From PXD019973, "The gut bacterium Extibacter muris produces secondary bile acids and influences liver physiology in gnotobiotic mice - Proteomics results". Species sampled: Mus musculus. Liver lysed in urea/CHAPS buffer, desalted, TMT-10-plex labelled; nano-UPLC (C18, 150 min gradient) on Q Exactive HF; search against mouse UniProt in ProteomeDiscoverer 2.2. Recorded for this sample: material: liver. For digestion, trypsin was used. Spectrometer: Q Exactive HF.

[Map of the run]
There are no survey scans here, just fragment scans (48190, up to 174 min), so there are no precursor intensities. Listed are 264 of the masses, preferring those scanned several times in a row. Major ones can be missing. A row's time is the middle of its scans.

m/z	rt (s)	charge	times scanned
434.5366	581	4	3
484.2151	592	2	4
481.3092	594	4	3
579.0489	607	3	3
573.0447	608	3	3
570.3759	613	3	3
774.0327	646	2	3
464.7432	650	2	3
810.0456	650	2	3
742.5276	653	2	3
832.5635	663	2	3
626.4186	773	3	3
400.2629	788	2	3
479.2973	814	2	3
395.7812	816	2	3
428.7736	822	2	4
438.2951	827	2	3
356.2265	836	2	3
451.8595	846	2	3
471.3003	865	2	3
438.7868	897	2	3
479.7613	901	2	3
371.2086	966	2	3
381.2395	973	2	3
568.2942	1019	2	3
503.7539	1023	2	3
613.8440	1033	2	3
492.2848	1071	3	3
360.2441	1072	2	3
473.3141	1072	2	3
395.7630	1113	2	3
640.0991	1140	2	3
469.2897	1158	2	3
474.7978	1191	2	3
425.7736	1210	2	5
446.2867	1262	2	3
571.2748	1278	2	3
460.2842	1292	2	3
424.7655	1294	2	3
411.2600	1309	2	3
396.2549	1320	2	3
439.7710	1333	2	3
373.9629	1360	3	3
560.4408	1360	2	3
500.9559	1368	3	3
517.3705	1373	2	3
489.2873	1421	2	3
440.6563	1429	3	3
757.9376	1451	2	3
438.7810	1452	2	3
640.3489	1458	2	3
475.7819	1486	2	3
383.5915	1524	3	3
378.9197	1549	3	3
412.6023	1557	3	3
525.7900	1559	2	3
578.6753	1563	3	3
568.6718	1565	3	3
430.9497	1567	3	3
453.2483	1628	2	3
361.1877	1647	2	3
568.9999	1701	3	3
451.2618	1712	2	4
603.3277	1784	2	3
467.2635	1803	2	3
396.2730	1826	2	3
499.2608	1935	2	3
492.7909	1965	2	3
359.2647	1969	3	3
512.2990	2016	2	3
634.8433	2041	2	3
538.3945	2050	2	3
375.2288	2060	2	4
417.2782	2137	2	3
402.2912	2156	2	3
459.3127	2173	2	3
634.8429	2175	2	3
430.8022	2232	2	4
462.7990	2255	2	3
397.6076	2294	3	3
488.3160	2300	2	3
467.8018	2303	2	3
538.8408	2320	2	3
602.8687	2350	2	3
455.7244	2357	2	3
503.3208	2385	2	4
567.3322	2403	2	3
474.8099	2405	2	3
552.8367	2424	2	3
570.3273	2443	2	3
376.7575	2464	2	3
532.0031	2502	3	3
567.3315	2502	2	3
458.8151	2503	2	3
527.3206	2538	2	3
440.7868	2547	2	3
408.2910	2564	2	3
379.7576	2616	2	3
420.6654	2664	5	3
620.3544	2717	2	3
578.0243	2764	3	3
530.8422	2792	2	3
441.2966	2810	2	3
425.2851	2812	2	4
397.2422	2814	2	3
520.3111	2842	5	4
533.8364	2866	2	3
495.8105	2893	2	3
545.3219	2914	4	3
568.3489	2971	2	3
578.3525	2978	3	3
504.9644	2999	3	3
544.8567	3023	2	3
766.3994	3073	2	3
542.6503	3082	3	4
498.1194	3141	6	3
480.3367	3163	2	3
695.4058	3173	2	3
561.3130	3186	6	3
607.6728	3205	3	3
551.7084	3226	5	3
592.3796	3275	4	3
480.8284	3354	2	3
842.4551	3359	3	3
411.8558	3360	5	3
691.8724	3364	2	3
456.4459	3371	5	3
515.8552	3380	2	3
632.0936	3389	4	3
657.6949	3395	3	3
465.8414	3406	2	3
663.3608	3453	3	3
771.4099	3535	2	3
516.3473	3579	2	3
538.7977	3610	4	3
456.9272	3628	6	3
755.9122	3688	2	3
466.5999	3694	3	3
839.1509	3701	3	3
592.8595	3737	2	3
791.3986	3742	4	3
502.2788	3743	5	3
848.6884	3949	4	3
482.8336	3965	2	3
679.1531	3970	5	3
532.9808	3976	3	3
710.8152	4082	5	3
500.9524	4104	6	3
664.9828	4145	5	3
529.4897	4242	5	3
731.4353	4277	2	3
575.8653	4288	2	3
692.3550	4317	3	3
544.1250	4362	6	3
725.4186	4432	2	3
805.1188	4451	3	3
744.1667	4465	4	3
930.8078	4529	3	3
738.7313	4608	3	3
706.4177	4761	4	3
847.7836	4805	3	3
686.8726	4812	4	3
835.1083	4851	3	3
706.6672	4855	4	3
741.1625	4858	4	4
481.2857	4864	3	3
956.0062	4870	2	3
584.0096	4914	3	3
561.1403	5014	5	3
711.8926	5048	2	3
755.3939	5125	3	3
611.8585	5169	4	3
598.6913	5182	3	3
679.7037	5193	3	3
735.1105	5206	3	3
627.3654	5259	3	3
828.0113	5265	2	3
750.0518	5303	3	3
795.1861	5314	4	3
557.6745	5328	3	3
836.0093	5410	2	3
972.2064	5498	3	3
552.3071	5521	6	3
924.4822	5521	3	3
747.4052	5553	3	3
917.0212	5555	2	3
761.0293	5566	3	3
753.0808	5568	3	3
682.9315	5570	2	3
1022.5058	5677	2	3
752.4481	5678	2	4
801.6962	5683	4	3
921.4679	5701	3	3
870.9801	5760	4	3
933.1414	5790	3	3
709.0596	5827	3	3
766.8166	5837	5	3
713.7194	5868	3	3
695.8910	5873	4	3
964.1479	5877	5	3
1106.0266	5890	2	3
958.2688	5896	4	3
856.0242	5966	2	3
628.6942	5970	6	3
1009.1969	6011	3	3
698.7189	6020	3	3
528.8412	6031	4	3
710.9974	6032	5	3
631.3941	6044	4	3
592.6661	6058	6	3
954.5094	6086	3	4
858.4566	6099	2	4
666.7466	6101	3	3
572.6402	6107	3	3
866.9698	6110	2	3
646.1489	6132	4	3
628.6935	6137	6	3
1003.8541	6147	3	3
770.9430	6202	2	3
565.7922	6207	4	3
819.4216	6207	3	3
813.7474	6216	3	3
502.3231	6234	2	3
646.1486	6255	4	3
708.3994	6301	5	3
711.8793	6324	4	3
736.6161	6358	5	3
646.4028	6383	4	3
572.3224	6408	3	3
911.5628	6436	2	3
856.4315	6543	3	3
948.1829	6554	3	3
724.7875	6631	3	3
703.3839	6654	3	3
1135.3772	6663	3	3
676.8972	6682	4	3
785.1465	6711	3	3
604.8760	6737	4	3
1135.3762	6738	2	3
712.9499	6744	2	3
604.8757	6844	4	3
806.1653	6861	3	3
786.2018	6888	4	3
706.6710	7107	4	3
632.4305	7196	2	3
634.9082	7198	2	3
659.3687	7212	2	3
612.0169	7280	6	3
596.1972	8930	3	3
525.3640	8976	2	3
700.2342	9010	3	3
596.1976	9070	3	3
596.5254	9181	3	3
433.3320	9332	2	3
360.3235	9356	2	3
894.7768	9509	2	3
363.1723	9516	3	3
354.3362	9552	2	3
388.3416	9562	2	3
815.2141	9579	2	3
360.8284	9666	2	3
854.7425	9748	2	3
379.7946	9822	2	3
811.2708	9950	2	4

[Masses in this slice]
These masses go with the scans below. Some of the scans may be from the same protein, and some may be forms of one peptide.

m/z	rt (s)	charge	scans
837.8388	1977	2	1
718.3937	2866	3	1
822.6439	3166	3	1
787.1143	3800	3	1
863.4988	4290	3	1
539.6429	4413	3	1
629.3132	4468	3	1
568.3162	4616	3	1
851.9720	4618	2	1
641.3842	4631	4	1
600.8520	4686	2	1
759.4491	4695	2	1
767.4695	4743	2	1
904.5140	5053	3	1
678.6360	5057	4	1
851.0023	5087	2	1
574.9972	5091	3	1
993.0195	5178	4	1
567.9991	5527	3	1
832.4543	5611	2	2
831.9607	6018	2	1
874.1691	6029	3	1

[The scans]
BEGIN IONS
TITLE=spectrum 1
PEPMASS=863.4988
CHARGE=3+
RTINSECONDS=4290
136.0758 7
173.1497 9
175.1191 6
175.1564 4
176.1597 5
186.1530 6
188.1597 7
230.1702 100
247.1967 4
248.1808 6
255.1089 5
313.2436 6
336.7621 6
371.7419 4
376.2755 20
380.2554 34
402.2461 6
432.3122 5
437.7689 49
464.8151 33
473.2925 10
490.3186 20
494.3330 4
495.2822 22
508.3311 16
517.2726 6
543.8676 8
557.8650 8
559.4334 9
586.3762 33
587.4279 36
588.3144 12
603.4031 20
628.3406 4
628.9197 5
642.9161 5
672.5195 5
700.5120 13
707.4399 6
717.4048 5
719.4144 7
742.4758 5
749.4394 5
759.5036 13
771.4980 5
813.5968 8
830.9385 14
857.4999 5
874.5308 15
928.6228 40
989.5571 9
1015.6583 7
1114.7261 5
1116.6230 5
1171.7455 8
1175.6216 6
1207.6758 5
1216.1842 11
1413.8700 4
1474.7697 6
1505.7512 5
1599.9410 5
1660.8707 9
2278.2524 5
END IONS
Assigned peaks: 376.2755: y1 | 490.3186: y2 | 603.4031: y3 | 759.5036: y4 | 380.2554: y4 2+ | 874.5308: y5 | 437.7689: y5 2+ | 989.5571: y6 | 495.2822: y6 2+ | 1175.6216: y8 | 588.3144: y8 2+ | 1474.7697: y11 | 1660.8707: y13 | 830.9385: y13 2+ | 587.4279: b1 | 700.5120: b2 | 813.5968: b3 | 928.6228: b4 | 464.8151: b4 2+ | 1015.6583: b5 | 508.3311: b5 2+ | 1114.7261: b6 | 557.8650: b6 2+ | 1171.7455: b7 | 586.3762: b7 2+ | 642.9161: b8 2+ | 1413.8700: b9 | 707.4399: b9 2+ | 1599.9410: b11 | 473.2925: y2-NH3 | 742.4758: y4-NH3 | 371.7419: y4-NH3 2+ | 559.4334: a1 | 672.5195: a2 | 857.4999: p-H2O 3+ | 230.1702: whole tag
Peptide: [+229.1629]-K[+229.1629]ILDSVGIEADDDRLNK[+229.1629], 0.99

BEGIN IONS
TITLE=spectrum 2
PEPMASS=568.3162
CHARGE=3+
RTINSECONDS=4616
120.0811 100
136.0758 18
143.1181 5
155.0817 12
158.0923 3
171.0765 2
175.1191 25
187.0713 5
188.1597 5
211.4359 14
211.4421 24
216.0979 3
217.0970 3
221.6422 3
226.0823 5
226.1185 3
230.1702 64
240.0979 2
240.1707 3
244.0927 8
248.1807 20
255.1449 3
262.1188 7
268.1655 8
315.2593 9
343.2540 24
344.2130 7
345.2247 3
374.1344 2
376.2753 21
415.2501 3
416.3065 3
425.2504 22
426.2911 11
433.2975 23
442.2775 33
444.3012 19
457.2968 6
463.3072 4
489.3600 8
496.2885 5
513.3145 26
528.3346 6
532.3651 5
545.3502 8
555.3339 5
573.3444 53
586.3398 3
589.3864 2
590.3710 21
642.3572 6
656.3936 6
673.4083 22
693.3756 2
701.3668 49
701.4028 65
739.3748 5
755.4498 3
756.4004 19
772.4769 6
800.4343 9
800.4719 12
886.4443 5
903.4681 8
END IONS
Assigned peaks: 175.1191: y1 | 345.2247: y3 | 442.2775: y4 | 221.6422: y4 2+ | 513.3145: y5 | 642.3572: y6 | 756.4004: y7 | 903.4681: y8 | 343.2540: b1 | 444.3012: b2 | 573.3444: b3 | 701.4028: b4 | 800.4719: b5 | 158.0923: y1-NH3 | 425.2504: y4-NH3 | 496.2885: y5-NH3 | 739.3748: y7-NH3 | 886.4443: y8-NH3 | 426.2911: b2-H2O | 555.3339: b3-H2O | 315.2593: a1 | 416.3065: a2 | 545.3502: a3 | 673.4083: a4 | 772.4769: a5 | 155.0817: internal PG | 216.0979: internal NE-CO | 226.0823: internal NE-H2O | 226.1185: internal APG | 244.0927: internal NE | 262.1188: internal FN | 268.1655: internal PGI | 120.0811: imm F | 230.1702: whole tag
Peptide: [+229.1629]-LTEQVFNEAPGIR, 0.99

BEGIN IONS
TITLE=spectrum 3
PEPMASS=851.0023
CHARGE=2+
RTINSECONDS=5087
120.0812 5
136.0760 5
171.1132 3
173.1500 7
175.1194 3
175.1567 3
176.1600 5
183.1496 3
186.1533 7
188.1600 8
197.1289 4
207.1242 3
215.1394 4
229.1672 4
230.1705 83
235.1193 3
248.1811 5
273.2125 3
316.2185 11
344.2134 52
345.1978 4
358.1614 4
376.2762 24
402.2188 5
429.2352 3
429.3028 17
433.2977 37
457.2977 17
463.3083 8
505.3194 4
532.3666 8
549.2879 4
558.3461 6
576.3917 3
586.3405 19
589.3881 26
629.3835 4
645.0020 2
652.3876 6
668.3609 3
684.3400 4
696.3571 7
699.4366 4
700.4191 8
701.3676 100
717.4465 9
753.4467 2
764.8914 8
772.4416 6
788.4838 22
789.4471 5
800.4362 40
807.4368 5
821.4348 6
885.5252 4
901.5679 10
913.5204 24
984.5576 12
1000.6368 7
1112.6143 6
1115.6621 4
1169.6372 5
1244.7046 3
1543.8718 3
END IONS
Assigned peaks: 376.2762: y1 | 433.2977: y2 | 532.3666: y3 | 589.3881: y4 | 717.4465: y5 | 788.4838: y6 | 901.5679: y7 | 1000.6368: y8 | 1115.6621: y9 | 1244.7046: y10 | 344.2134: b1 | 457.2977: b2 | 586.3405: b3 | 701.3676: b4 | 800.4362: b5 | 913.5204: b6 | 984.5576: b7 | 1112.6143: b8 | 1169.6372: b9 | 700.4191: y5-NH3 | 684.3400: b4-NH3 | 316.2185: a1 | 429.3028: a2 | 558.3461: a3 | 772.4416: a5 | 885.5252: a6 | 358.1614: internal IED | 230.1705: whole tag
Peptide: [+229.1629]-NIEDVIAQGVGK[+229.1629], 0.99

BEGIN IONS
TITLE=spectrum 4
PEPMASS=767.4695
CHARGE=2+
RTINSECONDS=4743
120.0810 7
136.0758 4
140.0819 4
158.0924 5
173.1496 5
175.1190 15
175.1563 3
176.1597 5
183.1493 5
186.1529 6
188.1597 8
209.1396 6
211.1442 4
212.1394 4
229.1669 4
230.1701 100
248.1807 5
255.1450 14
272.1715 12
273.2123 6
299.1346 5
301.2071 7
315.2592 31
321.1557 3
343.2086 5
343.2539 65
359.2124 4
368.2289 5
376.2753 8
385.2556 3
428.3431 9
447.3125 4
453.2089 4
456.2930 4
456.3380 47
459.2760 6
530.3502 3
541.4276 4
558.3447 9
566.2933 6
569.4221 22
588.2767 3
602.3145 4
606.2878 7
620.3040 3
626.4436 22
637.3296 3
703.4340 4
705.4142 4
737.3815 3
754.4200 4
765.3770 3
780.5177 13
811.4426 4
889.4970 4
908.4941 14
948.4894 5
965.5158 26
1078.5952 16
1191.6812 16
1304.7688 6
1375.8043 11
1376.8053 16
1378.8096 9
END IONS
Assigned peaks: 175.1190: y1 | 272.1715: y2 | 343.2086: y3 | 456.2930: y4 | 754.4200: y7 | 811.4426: y8 | 908.4941: y9 | 965.5158: y10 | 1078.5952: y11 | 1191.6812: y12 | 343.2539: b1 | 456.3380: b2 | 569.4221: b3 | 626.4436: b4 | 780.5177: b6 | 158.0924: y1-NH3 | 255.1450: y2-NH3 | 948.4894: y10-NH3 | 315.2592: a1 | 428.3431: a2 | 541.4276: a3 | 299.1346: internal PSN | 453.2089: internal PGPSN | 566.2933: internal PGPSNL | 230.1701: whole tag
Peptide: [+229.1629]-LLLGPGPSNLAPR, 0.99

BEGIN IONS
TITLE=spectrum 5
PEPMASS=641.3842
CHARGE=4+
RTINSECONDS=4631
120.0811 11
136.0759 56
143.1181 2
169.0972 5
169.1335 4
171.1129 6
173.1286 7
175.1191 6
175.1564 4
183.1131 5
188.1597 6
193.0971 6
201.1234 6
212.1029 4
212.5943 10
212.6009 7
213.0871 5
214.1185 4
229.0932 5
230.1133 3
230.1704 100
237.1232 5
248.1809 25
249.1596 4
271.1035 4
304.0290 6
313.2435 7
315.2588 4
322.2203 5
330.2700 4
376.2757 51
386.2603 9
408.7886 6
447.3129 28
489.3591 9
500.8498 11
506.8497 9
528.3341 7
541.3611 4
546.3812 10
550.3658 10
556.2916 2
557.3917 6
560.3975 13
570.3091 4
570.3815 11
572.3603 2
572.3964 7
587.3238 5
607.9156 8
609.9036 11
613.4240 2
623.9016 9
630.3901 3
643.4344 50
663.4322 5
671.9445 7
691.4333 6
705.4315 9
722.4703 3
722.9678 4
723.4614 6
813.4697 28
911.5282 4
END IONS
Assigned peaks: 376.2757: y1 | 447.3129: y2 | 560.3975: y3 | 723.4614: y4 | 408.7886: b3 2+ | 506.8497: b5 2+ | 550.3658: b6 2+ | 623.9016: b7 2+ | 705.4315: b8 2+ | 813.4697: b10 2+ | 541.3611: b6-H2O 2+ | 911.5282: b12-H2O 2+ | 330.2700: a1 | 120.0811: imm F | 136.0759: imm Y | 230.1704: whole tag
Peptide: [+229.1629]-KTK[+229.1629]PVSFYTDITYLAK[+229.1629], 0.65; alternatively K[+229.1629]TK[+229.1629]PVSFYTDITYLAK[+229.1629], 0.35

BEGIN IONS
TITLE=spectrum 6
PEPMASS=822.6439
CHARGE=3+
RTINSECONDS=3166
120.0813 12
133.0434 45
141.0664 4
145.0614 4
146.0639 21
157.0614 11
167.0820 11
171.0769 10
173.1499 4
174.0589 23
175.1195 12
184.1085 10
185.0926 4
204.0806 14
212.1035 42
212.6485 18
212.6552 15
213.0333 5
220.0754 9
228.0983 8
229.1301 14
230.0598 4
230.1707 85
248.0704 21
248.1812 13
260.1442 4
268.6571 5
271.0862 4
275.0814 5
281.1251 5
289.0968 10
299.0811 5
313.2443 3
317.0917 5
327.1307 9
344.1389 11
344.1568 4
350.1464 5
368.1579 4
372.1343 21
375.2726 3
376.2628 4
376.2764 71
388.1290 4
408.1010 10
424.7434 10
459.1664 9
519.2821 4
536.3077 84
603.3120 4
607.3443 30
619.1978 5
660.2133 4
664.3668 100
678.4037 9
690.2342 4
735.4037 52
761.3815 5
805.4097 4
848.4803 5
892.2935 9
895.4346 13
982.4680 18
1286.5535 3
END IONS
Assigned peaks: 376.2764: y1 | 536.3077: y2 | 268.6571: y2 2+ | 607.3443: y3 | 664.3668: y4 | 735.4037: y5 | 895.4346: y6 | 982.4680: y7 | 1286.5535: y10 | 174.0589: b1 | 660.2133: b5 | 519.2821: y2-NH3 | 260.1442: y2-NH3 2+ | 146.0639: a1 | 145.0614: internal GS | 184.1085: internal PN-CO | 212.1035: internal PN | 220.0754: internal C[+57.0215]S-CO | 230.0598: internal C[+57.0215]S-H2O | 248.0704: internal C[+57.0215]S | 275.0814: internal NC[+57.0215] | 289.0968: internal C[+57.0215]AG | 327.1307: internal DPN | 372.1343: internal PNC[+57.0215] | 408.1010: internal C[+57.0215]SC[+57.0215] | 459.1664: internal PNC[+57.0215]S | 619.1978: internal PNC[+57.0215]SC[+57.0215] | 690.2342: internal PNC[+57.0215]SC[+57.0215]A | 133.0434: imm C(cam) | 230.1707: whole tag
Peptide: [+42.0106]-MDPNC[+57.0215]SC[+57.0215]ASDGSC[+57.0215]SC[+57.0215]AGAC[+57.0215]K[+229.1629], 0.99

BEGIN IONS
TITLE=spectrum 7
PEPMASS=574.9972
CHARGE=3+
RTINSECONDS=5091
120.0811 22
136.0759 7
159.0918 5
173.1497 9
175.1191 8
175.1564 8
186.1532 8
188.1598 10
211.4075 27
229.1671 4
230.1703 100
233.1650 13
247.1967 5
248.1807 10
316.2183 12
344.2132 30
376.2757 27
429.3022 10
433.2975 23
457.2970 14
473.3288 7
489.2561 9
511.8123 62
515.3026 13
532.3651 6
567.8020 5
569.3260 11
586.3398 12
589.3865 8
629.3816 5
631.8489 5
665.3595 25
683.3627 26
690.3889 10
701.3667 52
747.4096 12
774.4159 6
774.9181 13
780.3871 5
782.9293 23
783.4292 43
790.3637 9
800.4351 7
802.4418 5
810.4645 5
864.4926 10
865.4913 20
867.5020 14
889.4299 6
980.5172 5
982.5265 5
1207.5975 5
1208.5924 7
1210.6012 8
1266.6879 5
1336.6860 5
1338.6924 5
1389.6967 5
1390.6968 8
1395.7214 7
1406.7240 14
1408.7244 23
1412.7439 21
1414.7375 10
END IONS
Assigned peaks: nothing assigned
Peptide: not identified

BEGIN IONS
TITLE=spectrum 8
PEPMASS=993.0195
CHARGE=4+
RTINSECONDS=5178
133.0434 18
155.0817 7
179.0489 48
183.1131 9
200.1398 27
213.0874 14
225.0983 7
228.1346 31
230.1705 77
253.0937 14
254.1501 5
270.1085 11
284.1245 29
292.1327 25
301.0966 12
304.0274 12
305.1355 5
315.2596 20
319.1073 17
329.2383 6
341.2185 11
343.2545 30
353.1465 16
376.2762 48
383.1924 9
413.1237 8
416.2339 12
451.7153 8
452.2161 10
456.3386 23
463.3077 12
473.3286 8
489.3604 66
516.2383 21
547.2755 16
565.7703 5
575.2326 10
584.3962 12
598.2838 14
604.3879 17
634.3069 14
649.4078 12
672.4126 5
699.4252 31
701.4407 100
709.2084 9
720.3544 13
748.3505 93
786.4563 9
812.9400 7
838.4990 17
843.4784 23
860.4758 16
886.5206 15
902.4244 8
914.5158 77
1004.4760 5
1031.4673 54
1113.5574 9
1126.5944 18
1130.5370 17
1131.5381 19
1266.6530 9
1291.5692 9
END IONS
Assigned peaks: 376.2762: y1 | 489.3604: y2 | 604.3879: y3 | 701.4407: y4 | 838.4990: y5 | 1113.5574: y7 | 343.2545: b1 | 456.3386: b2 | 584.3962: b3 | 699.4252: b4 | 786.4563: b5 | 843.4784: b6 | 914.5158: b7 | 1126.5944: b9 | 1266.6530: b11-H2O | 315.2596: a1 | 886.5206: a7 | 270.1085: internal PDG | 284.1245: internal APD | 341.2185: internal LNI | 413.1237: internal C[+57.0215]DH | 598.2838: internal PDGTLN | 133.0434: imm C(cam) | 230.1705: whole tag
Peptide: [+229.1629]-LLQDSGAPDGTLNIIHGQHDAVNFIC[+57.0215]DHPDIK[+229.1629], 0.90

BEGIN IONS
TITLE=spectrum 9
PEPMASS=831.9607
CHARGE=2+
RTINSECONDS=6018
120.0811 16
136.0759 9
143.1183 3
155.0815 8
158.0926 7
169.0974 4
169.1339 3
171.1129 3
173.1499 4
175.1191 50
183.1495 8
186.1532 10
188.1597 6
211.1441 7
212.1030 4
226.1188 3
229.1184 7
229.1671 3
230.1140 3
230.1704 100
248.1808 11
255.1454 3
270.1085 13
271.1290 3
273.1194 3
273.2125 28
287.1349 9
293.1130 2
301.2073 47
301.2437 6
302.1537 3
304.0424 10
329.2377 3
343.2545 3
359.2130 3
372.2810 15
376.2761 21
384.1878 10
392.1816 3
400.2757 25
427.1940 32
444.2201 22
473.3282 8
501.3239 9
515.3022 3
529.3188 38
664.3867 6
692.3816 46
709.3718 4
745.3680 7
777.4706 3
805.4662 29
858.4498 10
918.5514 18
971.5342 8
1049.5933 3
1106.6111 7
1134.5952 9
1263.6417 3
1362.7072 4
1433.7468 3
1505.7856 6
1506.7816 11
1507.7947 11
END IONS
Assigned peaks: 175.1191: y1 | 444.2201: y4 | 745.3680: y7 | 858.4498: y8 | 971.5342: y9 | 1134.5952: y10 | 1263.6417: y11 | 1362.7072: y12 | 301.2073: b1 | 400.2757: b2 | 529.3188: b3 | 692.3816: b4 | 805.4662: b5 | 918.5514: b6 | 1049.5933: b7 | 1106.6111: b8 | 158.0926: y1-NH3 | 273.1194: y2-NH3 | 427.1940: y4-NH3 | 273.2125: a1 | 372.2810: a2 | 501.3239: a3 | 664.3867: a4 | 777.4706: a5 | 143.1183: internal GI-CO | 155.0815: internal PG | 171.1129: internal GI | 183.1495: internal IP-CO | 211.1441: internal IP | 229.1184: internal VE | 270.1085: internal PGD | 293.1130: internal EY | 302.1537: internal LMG | 392.1816: internal VEY | 136.0759: imm Y | 230.1704: whole tag
Peptide: [+229.1629]-AVEYLLMGIPGDR, 0.99

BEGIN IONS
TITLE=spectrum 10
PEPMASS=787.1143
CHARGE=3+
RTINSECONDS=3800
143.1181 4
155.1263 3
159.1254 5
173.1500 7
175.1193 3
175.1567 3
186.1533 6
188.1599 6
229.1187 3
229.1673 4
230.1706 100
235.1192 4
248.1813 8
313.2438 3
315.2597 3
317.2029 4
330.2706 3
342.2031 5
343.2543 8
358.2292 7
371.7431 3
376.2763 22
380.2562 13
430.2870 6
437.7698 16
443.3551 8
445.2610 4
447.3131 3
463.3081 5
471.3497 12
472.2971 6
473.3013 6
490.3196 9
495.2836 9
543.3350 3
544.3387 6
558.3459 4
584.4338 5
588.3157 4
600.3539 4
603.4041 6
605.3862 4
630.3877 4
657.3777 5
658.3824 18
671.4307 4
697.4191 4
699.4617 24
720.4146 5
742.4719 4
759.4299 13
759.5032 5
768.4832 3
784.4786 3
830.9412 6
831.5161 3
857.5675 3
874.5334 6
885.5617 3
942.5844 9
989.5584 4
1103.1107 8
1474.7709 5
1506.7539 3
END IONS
Compared with scan 1, the neutral mass is about 229.15 Da lighter. The peaks in common include scan 1's y4 2+, y5, y5 2+, y6, y6 2+, y8 2+, y11 and y13 2+. Moved by the same mass: that scan's b2 to 471.3497, b3 to 584.4338, b4 to 699.4617, b6 to 885.5617, b7 to 942.5844.
Assigned peaks: 376.2763: y1 | 490.3196: y2 | 603.4041: y3 | 759.5032: y4 | 380.2562: y4 2+ | 874.5334: y5 | 437.7698: y5 2+ | 989.5584: y6 | 495.2836: y6 2+ | 588.3157: y8 2+ | 1474.7709: y11 | 830.9412: y13 2+ | 471.3497: b2 | 584.4338: b3 | 699.4617: b4 | 885.5617: b6 | 942.5844: b7 | 742.4719: y4-NH3 | 371.7431: y4-NH3 2+ | 768.4832: b5-H2O | 330.2706: a1 | 443.3551: a2 | 857.5675: a6 | 342.2031: internal ILD | 230.1706: whole tag
Peptide: K[+229.1629]ILDSVGIEADDDRLNK[+229.1629], 0.95; alternatively [+229.1629]-KILDSVGIEADDDRLNK[+229.1629], 0.05

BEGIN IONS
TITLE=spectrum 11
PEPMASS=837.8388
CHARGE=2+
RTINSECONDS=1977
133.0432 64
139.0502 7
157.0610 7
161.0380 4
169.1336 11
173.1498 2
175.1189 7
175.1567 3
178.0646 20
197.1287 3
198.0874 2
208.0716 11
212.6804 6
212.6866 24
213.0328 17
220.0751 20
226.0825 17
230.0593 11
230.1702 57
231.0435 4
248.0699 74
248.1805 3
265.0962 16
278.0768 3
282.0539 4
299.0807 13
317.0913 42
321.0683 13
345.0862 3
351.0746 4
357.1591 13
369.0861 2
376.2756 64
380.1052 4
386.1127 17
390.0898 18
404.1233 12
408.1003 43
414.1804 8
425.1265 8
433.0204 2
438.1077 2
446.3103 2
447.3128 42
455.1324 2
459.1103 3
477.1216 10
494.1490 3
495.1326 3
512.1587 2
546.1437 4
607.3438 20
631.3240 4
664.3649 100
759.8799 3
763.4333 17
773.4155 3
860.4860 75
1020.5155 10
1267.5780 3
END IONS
Assigned peaks: 376.2756: y1 | 447.3128: y2 | 607.3438: y3 | 664.3649: y4 | 763.4333: y5 | 860.4860: y6 | 1020.5155: y7 | 1267.5780: y9 | 248.0699: b2 | 408.1003: b3 | 495.1326: b4 | 230.0593: b2-H2O | 390.0898: b3-H2O | 477.1216: b4-H2O | 220.0751: a2 | 380.1052: a3 | 169.1336: internal PV-CO | 197.1287: internal PV | 321.0683: internal C[+57.0215]C[+57.0215] | 357.1591: internal C[+57.0215]PV | 414.1804: internal C[+57.0215]PVG | 133.0432: imm C(cam) | 230.1702: whole tag
Peptide: SC[+57.0215]C[+57.0215]SC[+57.0215]C[+57.0215]PVGC[+57.0215]AK[+229.1629], 0.98

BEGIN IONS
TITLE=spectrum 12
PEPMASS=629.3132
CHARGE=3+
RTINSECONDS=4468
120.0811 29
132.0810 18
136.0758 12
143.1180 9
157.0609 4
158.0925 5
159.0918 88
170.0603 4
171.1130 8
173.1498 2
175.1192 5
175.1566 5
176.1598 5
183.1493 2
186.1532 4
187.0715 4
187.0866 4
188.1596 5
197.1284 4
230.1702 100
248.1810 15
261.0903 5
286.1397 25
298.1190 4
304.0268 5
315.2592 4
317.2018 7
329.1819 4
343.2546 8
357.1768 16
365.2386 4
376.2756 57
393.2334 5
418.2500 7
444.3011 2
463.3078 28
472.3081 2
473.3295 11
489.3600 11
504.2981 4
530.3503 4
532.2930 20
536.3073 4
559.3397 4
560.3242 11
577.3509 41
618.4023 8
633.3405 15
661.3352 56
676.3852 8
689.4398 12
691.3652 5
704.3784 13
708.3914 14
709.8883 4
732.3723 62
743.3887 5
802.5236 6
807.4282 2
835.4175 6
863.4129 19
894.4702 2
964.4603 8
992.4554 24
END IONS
Assigned peaks: 376.2756: y1 | 463.3078: y2 | 577.3509: y3 | 708.3914: y4 | 894.4702: y5 | 317.2018: b1 | 418.2500: b2 | 532.2930: b3 | 661.3352: b4 | 732.3723: b5 | 863.4129: b6 | 992.4554: b7 | 559.3397: y3-H2O | 560.3242: y3-NH3 | 691.3652: y4-NH3 | 504.2981: a3 | 633.3405: a4 | 704.3784: a5 | 835.4175: a6 | 964.4603: a7 | 261.0903: internal ME | 159.0918: imm W | 230.1702: whole tag
Peptide: [+229.1629]-STNEAMEWMNSK[+229.1629], 0.99

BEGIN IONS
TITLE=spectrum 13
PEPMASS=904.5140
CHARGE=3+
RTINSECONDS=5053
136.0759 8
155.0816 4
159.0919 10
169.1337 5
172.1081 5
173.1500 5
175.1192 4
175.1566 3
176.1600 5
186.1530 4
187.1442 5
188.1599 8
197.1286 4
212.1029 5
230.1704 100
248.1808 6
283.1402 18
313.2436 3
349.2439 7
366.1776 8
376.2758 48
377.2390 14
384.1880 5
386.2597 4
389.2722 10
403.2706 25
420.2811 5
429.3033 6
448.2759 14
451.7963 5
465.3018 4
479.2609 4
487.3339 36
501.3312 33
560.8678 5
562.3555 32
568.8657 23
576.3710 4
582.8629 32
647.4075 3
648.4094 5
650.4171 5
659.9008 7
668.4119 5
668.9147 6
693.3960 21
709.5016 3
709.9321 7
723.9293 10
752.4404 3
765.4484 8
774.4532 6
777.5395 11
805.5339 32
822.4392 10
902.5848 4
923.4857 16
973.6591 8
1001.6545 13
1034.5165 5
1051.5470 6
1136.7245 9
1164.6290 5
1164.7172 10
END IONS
Assigned peaks: 376.2758: y1 | 562.3555: y2 | 693.3960: y3 | 822.4392: y4 | 923.4857: y5 | 1051.5470: y6 | 1164.6290: y7 | 377.2390: b1 | 448.2759: b2 | 805.5339: b3 | 403.2706: b3 2+ | 902.5848: b4 | 451.7963: b4 2+ | 1001.6545: b5 | 501.3312: b5 2+ | 1164.7172: b6 | 582.8629: b6 2+ | 659.9008: b8 2+ | 723.9293: b9 2+ | 774.4532: b10 2+ | 1034.5165: y6-NH3 | 765.4484: b10-H2O 2+ | 349.2439: a1 | 420.2811: a2 | 777.5395: a3 | 973.6591: a5 | 1136.7245: a6 | 155.0816: internal PG | 169.1337: internal PV-CO | 197.1286: internal PV | 283.1402: internal PGQ | 384.1880: internal PGQT | 429.3033: internal AK[+229.1629] | 136.0759: imm Y | 159.0919: imm W | 230.1704: whole tag
Peptide: [+229.1629]-FAK[+229.1629]PVYPGQTLQTEMWK[+229.1629], 0.99

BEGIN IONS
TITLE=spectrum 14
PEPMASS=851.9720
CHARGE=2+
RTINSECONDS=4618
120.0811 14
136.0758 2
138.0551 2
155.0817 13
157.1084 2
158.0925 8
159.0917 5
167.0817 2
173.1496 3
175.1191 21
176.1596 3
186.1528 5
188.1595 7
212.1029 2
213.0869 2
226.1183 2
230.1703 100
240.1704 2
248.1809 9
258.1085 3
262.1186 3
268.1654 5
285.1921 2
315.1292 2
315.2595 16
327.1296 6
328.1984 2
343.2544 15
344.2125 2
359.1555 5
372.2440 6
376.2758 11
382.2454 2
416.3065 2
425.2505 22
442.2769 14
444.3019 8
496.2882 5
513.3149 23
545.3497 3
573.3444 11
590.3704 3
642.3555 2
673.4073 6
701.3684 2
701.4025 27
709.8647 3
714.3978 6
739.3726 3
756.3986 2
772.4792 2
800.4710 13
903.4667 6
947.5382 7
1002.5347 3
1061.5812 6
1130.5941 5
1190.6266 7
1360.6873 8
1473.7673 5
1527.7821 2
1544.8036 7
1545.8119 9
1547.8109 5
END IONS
The same neutral mass as scan 2, in a different charge state and at about the same time. Shared peaks include that scan's b4, b5, y1, y4, y5, y6, y7 and y8.
Assigned peaks: 175.1191: y1 | 442.2769: y4 | 513.3149: y5 | 642.3555: y6 | 756.3986: y7 | 903.4667: y8 | 1002.5347: y9 | 1130.5941: y10 | 1360.6873: y12 | 343.2544: b1 | 444.3019: b2 | 573.3444: b3 | 701.4025: b4 | 800.4710: b5 | 947.5382: b6 | 1061.5812: b7 | 1190.6266: b8 | 157.1084: y1-H2O | 158.0925: y1-NH3 | 328.1984: y3-NH3 | 425.2505: y4-NH3 | 496.2882: y5-NH3 | 739.3726: y7-NH3 | 315.2595: a1 | 416.3065: a2 | 545.3497: a3 | 673.4073: a4 | 772.4792: a5 | 155.0817: internal PG | 226.1183: internal APG | 258.1085: internal EQ | 262.1186: internal FN | 268.1654: internal PGI | 315.1292: internal NEA | 359.1555: internal TEQ | 120.0811: imm F | 230.1703: whole tag
Peptide: [+229.1629]-LTEQVFNEAPGIR, 0.99

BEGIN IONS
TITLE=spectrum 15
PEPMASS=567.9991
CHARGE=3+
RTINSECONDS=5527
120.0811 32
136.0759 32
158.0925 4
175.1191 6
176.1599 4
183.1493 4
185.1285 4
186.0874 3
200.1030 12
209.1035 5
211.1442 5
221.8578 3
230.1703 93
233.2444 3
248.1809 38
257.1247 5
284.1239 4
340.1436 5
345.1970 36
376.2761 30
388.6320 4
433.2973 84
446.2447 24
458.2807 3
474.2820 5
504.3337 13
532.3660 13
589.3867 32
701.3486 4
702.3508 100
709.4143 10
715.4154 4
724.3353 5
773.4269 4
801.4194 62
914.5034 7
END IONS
Against scan 3, this peptide measures about 0.99 Da heavier. The peaks in common include scan 3's y1, y2, y3 and y4. Shifted by that mass: that scan's b1 to 345.1970, b2 to 458.2807, b4 to 702.3508, b5 to 801.4194, b6 to 914.5034.
Assigned peaks: 376.2761: y1 | 433.2973: y2 | 532.3660: y3 | 589.3867: y4 | 345.1970: b1 | 458.2807: b2 | 702.3508: b4 | 801.4194: b5 | 914.5034: b6 | 773.4269: a5 | 158.0925: internal QG-CO | 185.1285: internal IA | 186.0874: internal QG | 200.1030: internal AQ | 257.1247: internal AQG | 230.1703: whole tag
Peptide: [+229.1629]-N[+0.9840]IEDVIAQGVGK[+229.1629], 0.99

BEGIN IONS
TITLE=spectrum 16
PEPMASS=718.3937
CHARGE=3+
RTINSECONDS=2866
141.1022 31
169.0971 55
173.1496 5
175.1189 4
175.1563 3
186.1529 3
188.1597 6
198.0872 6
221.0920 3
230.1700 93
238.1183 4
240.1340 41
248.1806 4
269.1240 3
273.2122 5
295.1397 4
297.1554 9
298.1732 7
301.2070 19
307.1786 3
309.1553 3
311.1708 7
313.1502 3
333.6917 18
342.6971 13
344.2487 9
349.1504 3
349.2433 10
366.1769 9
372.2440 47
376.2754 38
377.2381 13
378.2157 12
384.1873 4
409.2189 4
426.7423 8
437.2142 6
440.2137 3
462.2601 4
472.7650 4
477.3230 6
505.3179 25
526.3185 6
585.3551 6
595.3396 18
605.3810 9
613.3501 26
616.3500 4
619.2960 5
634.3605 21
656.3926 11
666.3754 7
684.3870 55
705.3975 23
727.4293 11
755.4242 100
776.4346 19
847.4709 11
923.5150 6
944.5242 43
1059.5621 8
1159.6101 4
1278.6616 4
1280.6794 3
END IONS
Assigned peaks: 376.2754: y1 | 505.3179: y2 | 634.3605: y3 | 705.3975: y4 | 776.4346: y5 | 847.4709: y6 | 944.5242: y7 | 472.7650: y7 2+ | 1159.6101: y10 | 301.2070: b1 | 372.2440: b2 | 526.3185: b4 | 613.3501: b5 | 684.3870: b6 | 755.4242: b7 | 923.5150: b9 | 616.3500: y3-H2O | 595.3396: b5-H2O | 666.3754: b6-H2O | 273.2122: a1 | 344.2487: a2 | 585.3551: a5 | 656.3926: a6 | 727.4293: a7 | 141.1022: internal AP-CO | 169.0971: internal AP | 240.1340: internal AAP | 297.1554: internal PAAG | 311.1708: internal AAPA | 313.1502: internal APGS | 384.1873: internal PGSAA | 440.2137: internal PAAAE | 230.1700: whole tag
Peptide: [+229.1629]-AAPGSAAPAAGSAPAAAEEK[+229.1629], 0.99

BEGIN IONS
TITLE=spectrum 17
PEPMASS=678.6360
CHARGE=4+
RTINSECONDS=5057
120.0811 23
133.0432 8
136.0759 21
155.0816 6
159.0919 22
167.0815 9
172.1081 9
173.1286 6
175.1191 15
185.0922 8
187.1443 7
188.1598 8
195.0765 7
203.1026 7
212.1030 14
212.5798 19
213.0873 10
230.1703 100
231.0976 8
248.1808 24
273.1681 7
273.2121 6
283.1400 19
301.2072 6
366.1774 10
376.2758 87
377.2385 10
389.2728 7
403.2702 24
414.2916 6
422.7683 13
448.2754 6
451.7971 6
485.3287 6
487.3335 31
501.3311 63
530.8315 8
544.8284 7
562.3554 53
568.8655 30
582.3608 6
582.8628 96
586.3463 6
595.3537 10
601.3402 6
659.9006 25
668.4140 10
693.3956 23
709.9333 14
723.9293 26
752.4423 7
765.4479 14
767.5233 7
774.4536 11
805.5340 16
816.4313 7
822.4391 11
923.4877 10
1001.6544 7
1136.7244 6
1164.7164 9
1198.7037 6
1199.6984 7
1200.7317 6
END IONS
The same neutral mass as scan 13, in a different charge state and at about the same time. The peaks in common include that scan's b8 2+, b9 2+, b10 2+, y1, y2, y3, y4 and y5.
Assigned peaks: 376.2758: y1 | 562.3554: y2 | 693.3956: y3 | 822.4391: y4 | 923.4877: y5 | 377.2385: b1 | 448.2754: b2 | 805.5340: b3 | 403.2702: b3 2+ | 451.7971: b4 2+ | 1001.6544: b5 | 501.3311: b5 2+ | 1164.7164: b6 | 582.8628: b6 2+ | 659.9006: b8 2+ | 723.9293: b9 2+ | 774.4536: b10 2+ | 273.1681: y2-NH3 2+ | 765.4479: b10-H2O 2+ | 1136.7244: a6 | 155.0816: internal PG | 203.1026: internal TE-CO | 213.0873: internal TE-H2O | 231.0976: internal TE | 283.1400: internal PGQ | 120.0811: imm F | 136.0759: imm Y | 159.0919: imm W | 230.1703: whole tag
Peptide: [+229.1629]-FAK[+229.1629]PVYPGQTLQTEMWK[+229.1629], 0.99

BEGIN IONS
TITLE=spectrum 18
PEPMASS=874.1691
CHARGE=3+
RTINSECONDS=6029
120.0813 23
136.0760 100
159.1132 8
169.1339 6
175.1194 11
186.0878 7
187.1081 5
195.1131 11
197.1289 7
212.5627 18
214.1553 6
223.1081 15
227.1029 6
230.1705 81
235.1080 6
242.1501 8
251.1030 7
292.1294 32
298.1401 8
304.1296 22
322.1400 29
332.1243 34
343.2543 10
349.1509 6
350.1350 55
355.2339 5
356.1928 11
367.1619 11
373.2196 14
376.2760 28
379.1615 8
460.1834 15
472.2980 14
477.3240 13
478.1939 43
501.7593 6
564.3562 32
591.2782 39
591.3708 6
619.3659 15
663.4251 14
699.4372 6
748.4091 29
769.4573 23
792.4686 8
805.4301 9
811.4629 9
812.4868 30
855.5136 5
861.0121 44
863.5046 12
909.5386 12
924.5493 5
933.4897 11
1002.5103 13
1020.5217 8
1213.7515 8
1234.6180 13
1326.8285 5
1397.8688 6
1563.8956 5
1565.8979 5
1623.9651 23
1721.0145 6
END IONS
Assigned peaks: 175.1194: y1 | 373.2196: y3 | 769.4573: y7 | 1213.7515: y9 | 1326.8285: y10 | 1397.8688: y11 | 699.4372: y11 2+ | 1623.9651: y13 | 812.4868: y13 2+ | 1721.0145: y14 | 861.0121: y14 2+ | 909.5386: y15 2+ | 350.1350: b3 | 478.1939: b4 | 591.2782: b5 | 356.1928: y3-NH3 | 332.1243: b3-H2O | 460.1834: b4-H2O | 322.1400: a3 | 159.1132: internal SV-CO | 169.1339: internal VP-CO | 187.1081: internal SV | 195.1131: internal PP | 197.1289: internal VP | 214.1553: internal QL-CO | 223.1081: internal SY-CO | 227.1029: internal PE | 242.1501: internal QL | 251.1030: internal SY | 292.1294: internal YQ | 298.1401: internal PEA | 355.2339: internal QLL | 379.1615: internal SYQ | 855.5136: internal PEALSK[+229.1629] | 136.0760: imm Y | 230.1705: whole tag
Peptide: [+42.0106]-GSYQLLVPPPEALSK[+229.1629]PLSVPTR, 0.99

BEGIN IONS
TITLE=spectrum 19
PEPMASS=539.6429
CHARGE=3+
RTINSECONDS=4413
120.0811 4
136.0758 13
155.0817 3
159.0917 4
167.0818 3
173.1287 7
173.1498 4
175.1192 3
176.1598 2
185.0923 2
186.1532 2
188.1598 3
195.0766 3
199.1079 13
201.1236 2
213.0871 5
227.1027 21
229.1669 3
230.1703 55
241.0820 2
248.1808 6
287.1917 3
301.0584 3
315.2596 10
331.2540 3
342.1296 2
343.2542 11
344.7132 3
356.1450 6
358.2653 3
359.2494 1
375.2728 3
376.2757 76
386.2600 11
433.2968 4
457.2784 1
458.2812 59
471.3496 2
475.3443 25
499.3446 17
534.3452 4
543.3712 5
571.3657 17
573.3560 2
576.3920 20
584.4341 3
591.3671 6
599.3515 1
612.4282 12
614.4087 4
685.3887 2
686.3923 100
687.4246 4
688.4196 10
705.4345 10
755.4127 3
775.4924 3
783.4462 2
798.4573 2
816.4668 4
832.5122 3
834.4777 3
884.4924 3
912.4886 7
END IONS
Assigned peaks: 376.2757: y1 | 475.3443: y2 | 576.3920: y3 | 705.4345: y4 | 834.4777: y5 | 343.2542: b1 | 458.2812: b2 | 571.3657: b3 | 686.3923: b4 | 783.4462: b5 | 912.4886: b6 | 358.2653: y1-H2O | 359.2494: y1-NH3 | 687.4246: y4-H2O | 816.4668: y5-H2O | 315.2596: a1 | 543.3712: a3 | 884.4924: a6 | 173.1287: internal TV-CO | 185.0923: internal DP-CO | 199.1079: internal PE-CO | 201.1236: internal TV | 213.0871: internal DP | 227.1027: internal PE | 342.1296: internal DPE | 356.1450: internal PEE | 230.1703: whole tag
Peptide: [+229.1629]-IDIDPEETVK[+229.1629], 0.99

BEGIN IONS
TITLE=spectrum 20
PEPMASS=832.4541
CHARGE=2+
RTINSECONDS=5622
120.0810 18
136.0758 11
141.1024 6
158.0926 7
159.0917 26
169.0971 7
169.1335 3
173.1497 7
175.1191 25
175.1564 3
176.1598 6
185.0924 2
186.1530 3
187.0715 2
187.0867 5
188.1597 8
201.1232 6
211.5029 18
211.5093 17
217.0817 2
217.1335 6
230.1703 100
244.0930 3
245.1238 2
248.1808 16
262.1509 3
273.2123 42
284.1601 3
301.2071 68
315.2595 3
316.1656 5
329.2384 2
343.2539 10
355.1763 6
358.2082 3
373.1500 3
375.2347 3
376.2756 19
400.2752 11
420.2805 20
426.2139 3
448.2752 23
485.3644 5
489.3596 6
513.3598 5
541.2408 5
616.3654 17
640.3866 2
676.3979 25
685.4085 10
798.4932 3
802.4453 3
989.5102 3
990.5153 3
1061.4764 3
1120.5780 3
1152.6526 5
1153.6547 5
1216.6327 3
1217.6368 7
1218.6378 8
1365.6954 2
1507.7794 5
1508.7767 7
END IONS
Assigned peaks: 175.1191: y1 | 262.1509: y2 | 375.2347: y3 | 676.3979: y6 | 1216.6327: y11 | 301.2071: b1 | 448.2752: b2 | 616.3654: b4 | 802.4453: b5 | 158.0926: y1-NH3 | 245.1238: y2-NH3 | 358.2082: y3-NH3 | 273.2123: a1 | 420.2805: a2 | 141.1024: internal PA-CO | 169.0971: internal PA | 187.0715: internal AD | 201.1232: internal SI | 217.0817: internal DT | 316.1656: internal FPA | 355.1763: internal PAW | 373.1500: internal WAD | 426.2139: internal PAWA | 541.2408: internal PAWAD | 120.0810: imm F | 159.0917: imm W | 230.1703: whole tag
Peptide: [+229.1629]-AFPAWADTSILSR, 0.99

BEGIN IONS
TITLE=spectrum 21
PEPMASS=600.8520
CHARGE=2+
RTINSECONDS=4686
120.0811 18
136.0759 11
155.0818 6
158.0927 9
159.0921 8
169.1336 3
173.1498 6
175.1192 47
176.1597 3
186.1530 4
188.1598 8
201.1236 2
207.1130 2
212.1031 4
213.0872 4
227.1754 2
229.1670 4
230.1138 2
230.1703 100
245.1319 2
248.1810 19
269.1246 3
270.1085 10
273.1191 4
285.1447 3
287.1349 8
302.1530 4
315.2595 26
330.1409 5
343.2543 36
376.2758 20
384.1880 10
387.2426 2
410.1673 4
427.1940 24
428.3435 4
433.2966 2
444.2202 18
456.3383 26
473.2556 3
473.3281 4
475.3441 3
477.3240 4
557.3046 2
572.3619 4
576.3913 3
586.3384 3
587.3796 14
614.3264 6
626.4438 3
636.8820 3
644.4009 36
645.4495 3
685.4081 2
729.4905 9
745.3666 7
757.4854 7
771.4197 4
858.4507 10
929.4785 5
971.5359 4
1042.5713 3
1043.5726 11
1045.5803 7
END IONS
Relative to scan 9, this peptide measures about 462.22 Da lighter. The peaks in common include that scan's y1, y4, y7 and y8. Moved by the same mass: that scan's b5 to 343.2543 (b1 here), b6 to 456.3383 (b2 here), b7 to 587.3796 (b3 here), b8 to 644.4009 (b4 here).
Assigned peaks: 175.1192: y1 | 444.2202: y4 | 557.3046: y5 | 614.3264: y6 | 745.3666: y7 | 858.4507: y8 | 343.2543: b1 | 456.3383: b2 | 587.3796: b3 | 644.4009: b4 | 757.4854: b5 | 158.0927: y1-NH3 | 273.1191: y2-NH3 | 330.1409: y3-NH3 | 427.1940: y4-NH3 | 315.2595: a1 | 428.3435: a2 | 729.4905: a5 | 155.0818: internal PG | 245.1319: internal LM | 270.1085: internal PGD | 302.1530: internal LMG | 230.1703: whole tag
Peptide: [+229.1629]-LLMGIPGDR, 0.99

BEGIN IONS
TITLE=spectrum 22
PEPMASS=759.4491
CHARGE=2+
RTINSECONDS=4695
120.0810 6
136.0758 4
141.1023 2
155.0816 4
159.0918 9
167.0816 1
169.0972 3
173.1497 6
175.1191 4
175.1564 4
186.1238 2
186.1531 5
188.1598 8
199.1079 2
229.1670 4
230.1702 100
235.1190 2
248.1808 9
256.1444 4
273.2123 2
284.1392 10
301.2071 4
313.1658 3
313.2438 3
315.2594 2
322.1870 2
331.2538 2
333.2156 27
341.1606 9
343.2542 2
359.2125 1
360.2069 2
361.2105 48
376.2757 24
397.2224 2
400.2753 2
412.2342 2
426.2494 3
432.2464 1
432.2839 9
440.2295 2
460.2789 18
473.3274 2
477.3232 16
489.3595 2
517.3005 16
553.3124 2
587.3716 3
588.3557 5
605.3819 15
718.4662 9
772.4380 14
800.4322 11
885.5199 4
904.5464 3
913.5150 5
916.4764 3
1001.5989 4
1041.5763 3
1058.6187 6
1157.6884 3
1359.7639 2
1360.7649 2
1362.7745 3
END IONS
Assigned peaks: 376.2757: y1 | 477.3232: y2 | 605.3819: y3 | 718.4662: y4 | 904.5464: y5 | 1001.5989: y6 | 1058.6187: y7 | 1157.6884: y8 | 361.2105: b1 | 460.2789: b2 | 517.3005: b3 | 800.4322: b5 | 913.5150: b6 | 1041.5763: b7 | 587.3716: y3-H2O | 588.3557: y3-NH3 | 333.2156: a1 | 432.2839: a2 | 772.4380: a5 | 885.5199: a6 | 155.0816: internal GP | 256.1444: internal PW-CO | 284.1392: internal PW | 341.1606: internal GPW | 397.2224: internal PWI | 440.2295: internal VGPW | 159.0918: imm W | 230.1702: whole tag
Peptide: [+229.1629]-MVGPWIQTK[+229.1629], 0.99

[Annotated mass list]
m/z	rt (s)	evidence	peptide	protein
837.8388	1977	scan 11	SC[+57.0215]C[+57.0215]SC[+57.0215]C[+57.0215]PVGC[+57.0215]AK[+229.1629]	Mt2
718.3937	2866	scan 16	[+229.1629]-AAPGSAAPAAGSAPAAAEEK[+229.1629]	Rplp2
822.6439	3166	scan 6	[+42.0106]-MDPNC[+57.0215]SC[+57.0215]ASDGSC[+57.0215]SC[+57.0215]AGAC[+57.0215]K[+229.1629]	Mt2
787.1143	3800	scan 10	K[+229.1629]ILDSVGIEADDDRLNK[+229.1629] (site uncertain)	Rplp2
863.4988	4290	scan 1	[+229.1629]-K[+229.1629]ILDSVGIEADDDRLNK[+229.1629]	Rplp2
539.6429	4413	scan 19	[+229.1629]-IDIDPEETVK[+229.1629]	Rad23b
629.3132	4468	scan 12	[+229.1629]-STNEAMEWMNSK[+229.1629]	Hspa4
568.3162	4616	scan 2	[+229.1629]-LTEQVFNEAPGIR	Gpt
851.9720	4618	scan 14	[+229.1629]-LTEQVFNEAPGIR	Gpt
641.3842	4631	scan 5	[+229.1629]-KTK[+229.1629]PVSFYTDITYLAK[+229.1629] (site uncertain)	Agxt
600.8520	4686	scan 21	[+229.1629]-LLMGIPGDR	Rad23b
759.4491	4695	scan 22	[+229.1629]-MVGPWIQTK[+229.1629]	Actn4
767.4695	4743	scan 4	[+229.1629]-LLLGPGPSNLAPR	Agxt
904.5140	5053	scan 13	[+229.1629]-FAK[+229.1629]PVYPGQTLQTEMWK[+229.1629]	Hsd17b4
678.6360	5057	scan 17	[+229.1629]-FAK[+229.1629]PVYPGQTLQTEMWK[+229.1629]	Hsd17b4
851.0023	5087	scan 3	[+229.1629]-NIEDVIAQGVGK[+229.1629]	Rplp2
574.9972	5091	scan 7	unassigned	-
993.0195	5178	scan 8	[+229.1629]-LLQDSGAPDGTLNIIHGQHDAVNFIC[+57.0215]DHPDIK[+229.1629]	Aldh6a1
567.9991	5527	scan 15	[+229.1629]-N[+0.9840]IEDVIAQGVGK[+229.1629]	Rplp2
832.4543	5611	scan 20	[+229.1629]-AFPAWADTSILSR	Aldh6a1
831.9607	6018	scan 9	[+229.1629]-AVEYLLMGIPGDR	Rad23b
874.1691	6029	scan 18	[+42.0106]-GSYQLLVPPPEALSK[+229.1629]PLSVPTR	Agxt

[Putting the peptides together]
- Scans 1, 3, 10, 15 and 16: 3 peptides of Large ribosomal subunit protein P2 (Rplp2, P99027). These scans cover residues 25-41, 50-61 and 75-94 of its 115 residues.
- Scans 4, 5 and 18: 3 peptides of Alanine--glyoxylate aminotransferase (Agxt, O35423). These scans cover residues 24-58 and 256-271 of its 414 residues.
- Scans 6 and 11: 2 peptides of Metallothionein-2 (Mt2, P02798). These scans cover residues 1-20 and 32-43 of its 61 residues.
- Scans 8 and 20: 2 peptides of Methylmalonate-semialdehyde/malonate-semialdehyde dehydrogenase [acylating], mitochondrial (Aldh6a1, Q9EQ20). These scans cover residues 89-101 and 224-255 of its 535 residues.
- Scans 9, 19 and 21: 3 peptides of UV excision repair protein RAD23 homolog B (Rad23b, P54728). These scans cover residues 15-24 and 221-233 of its 416 residues.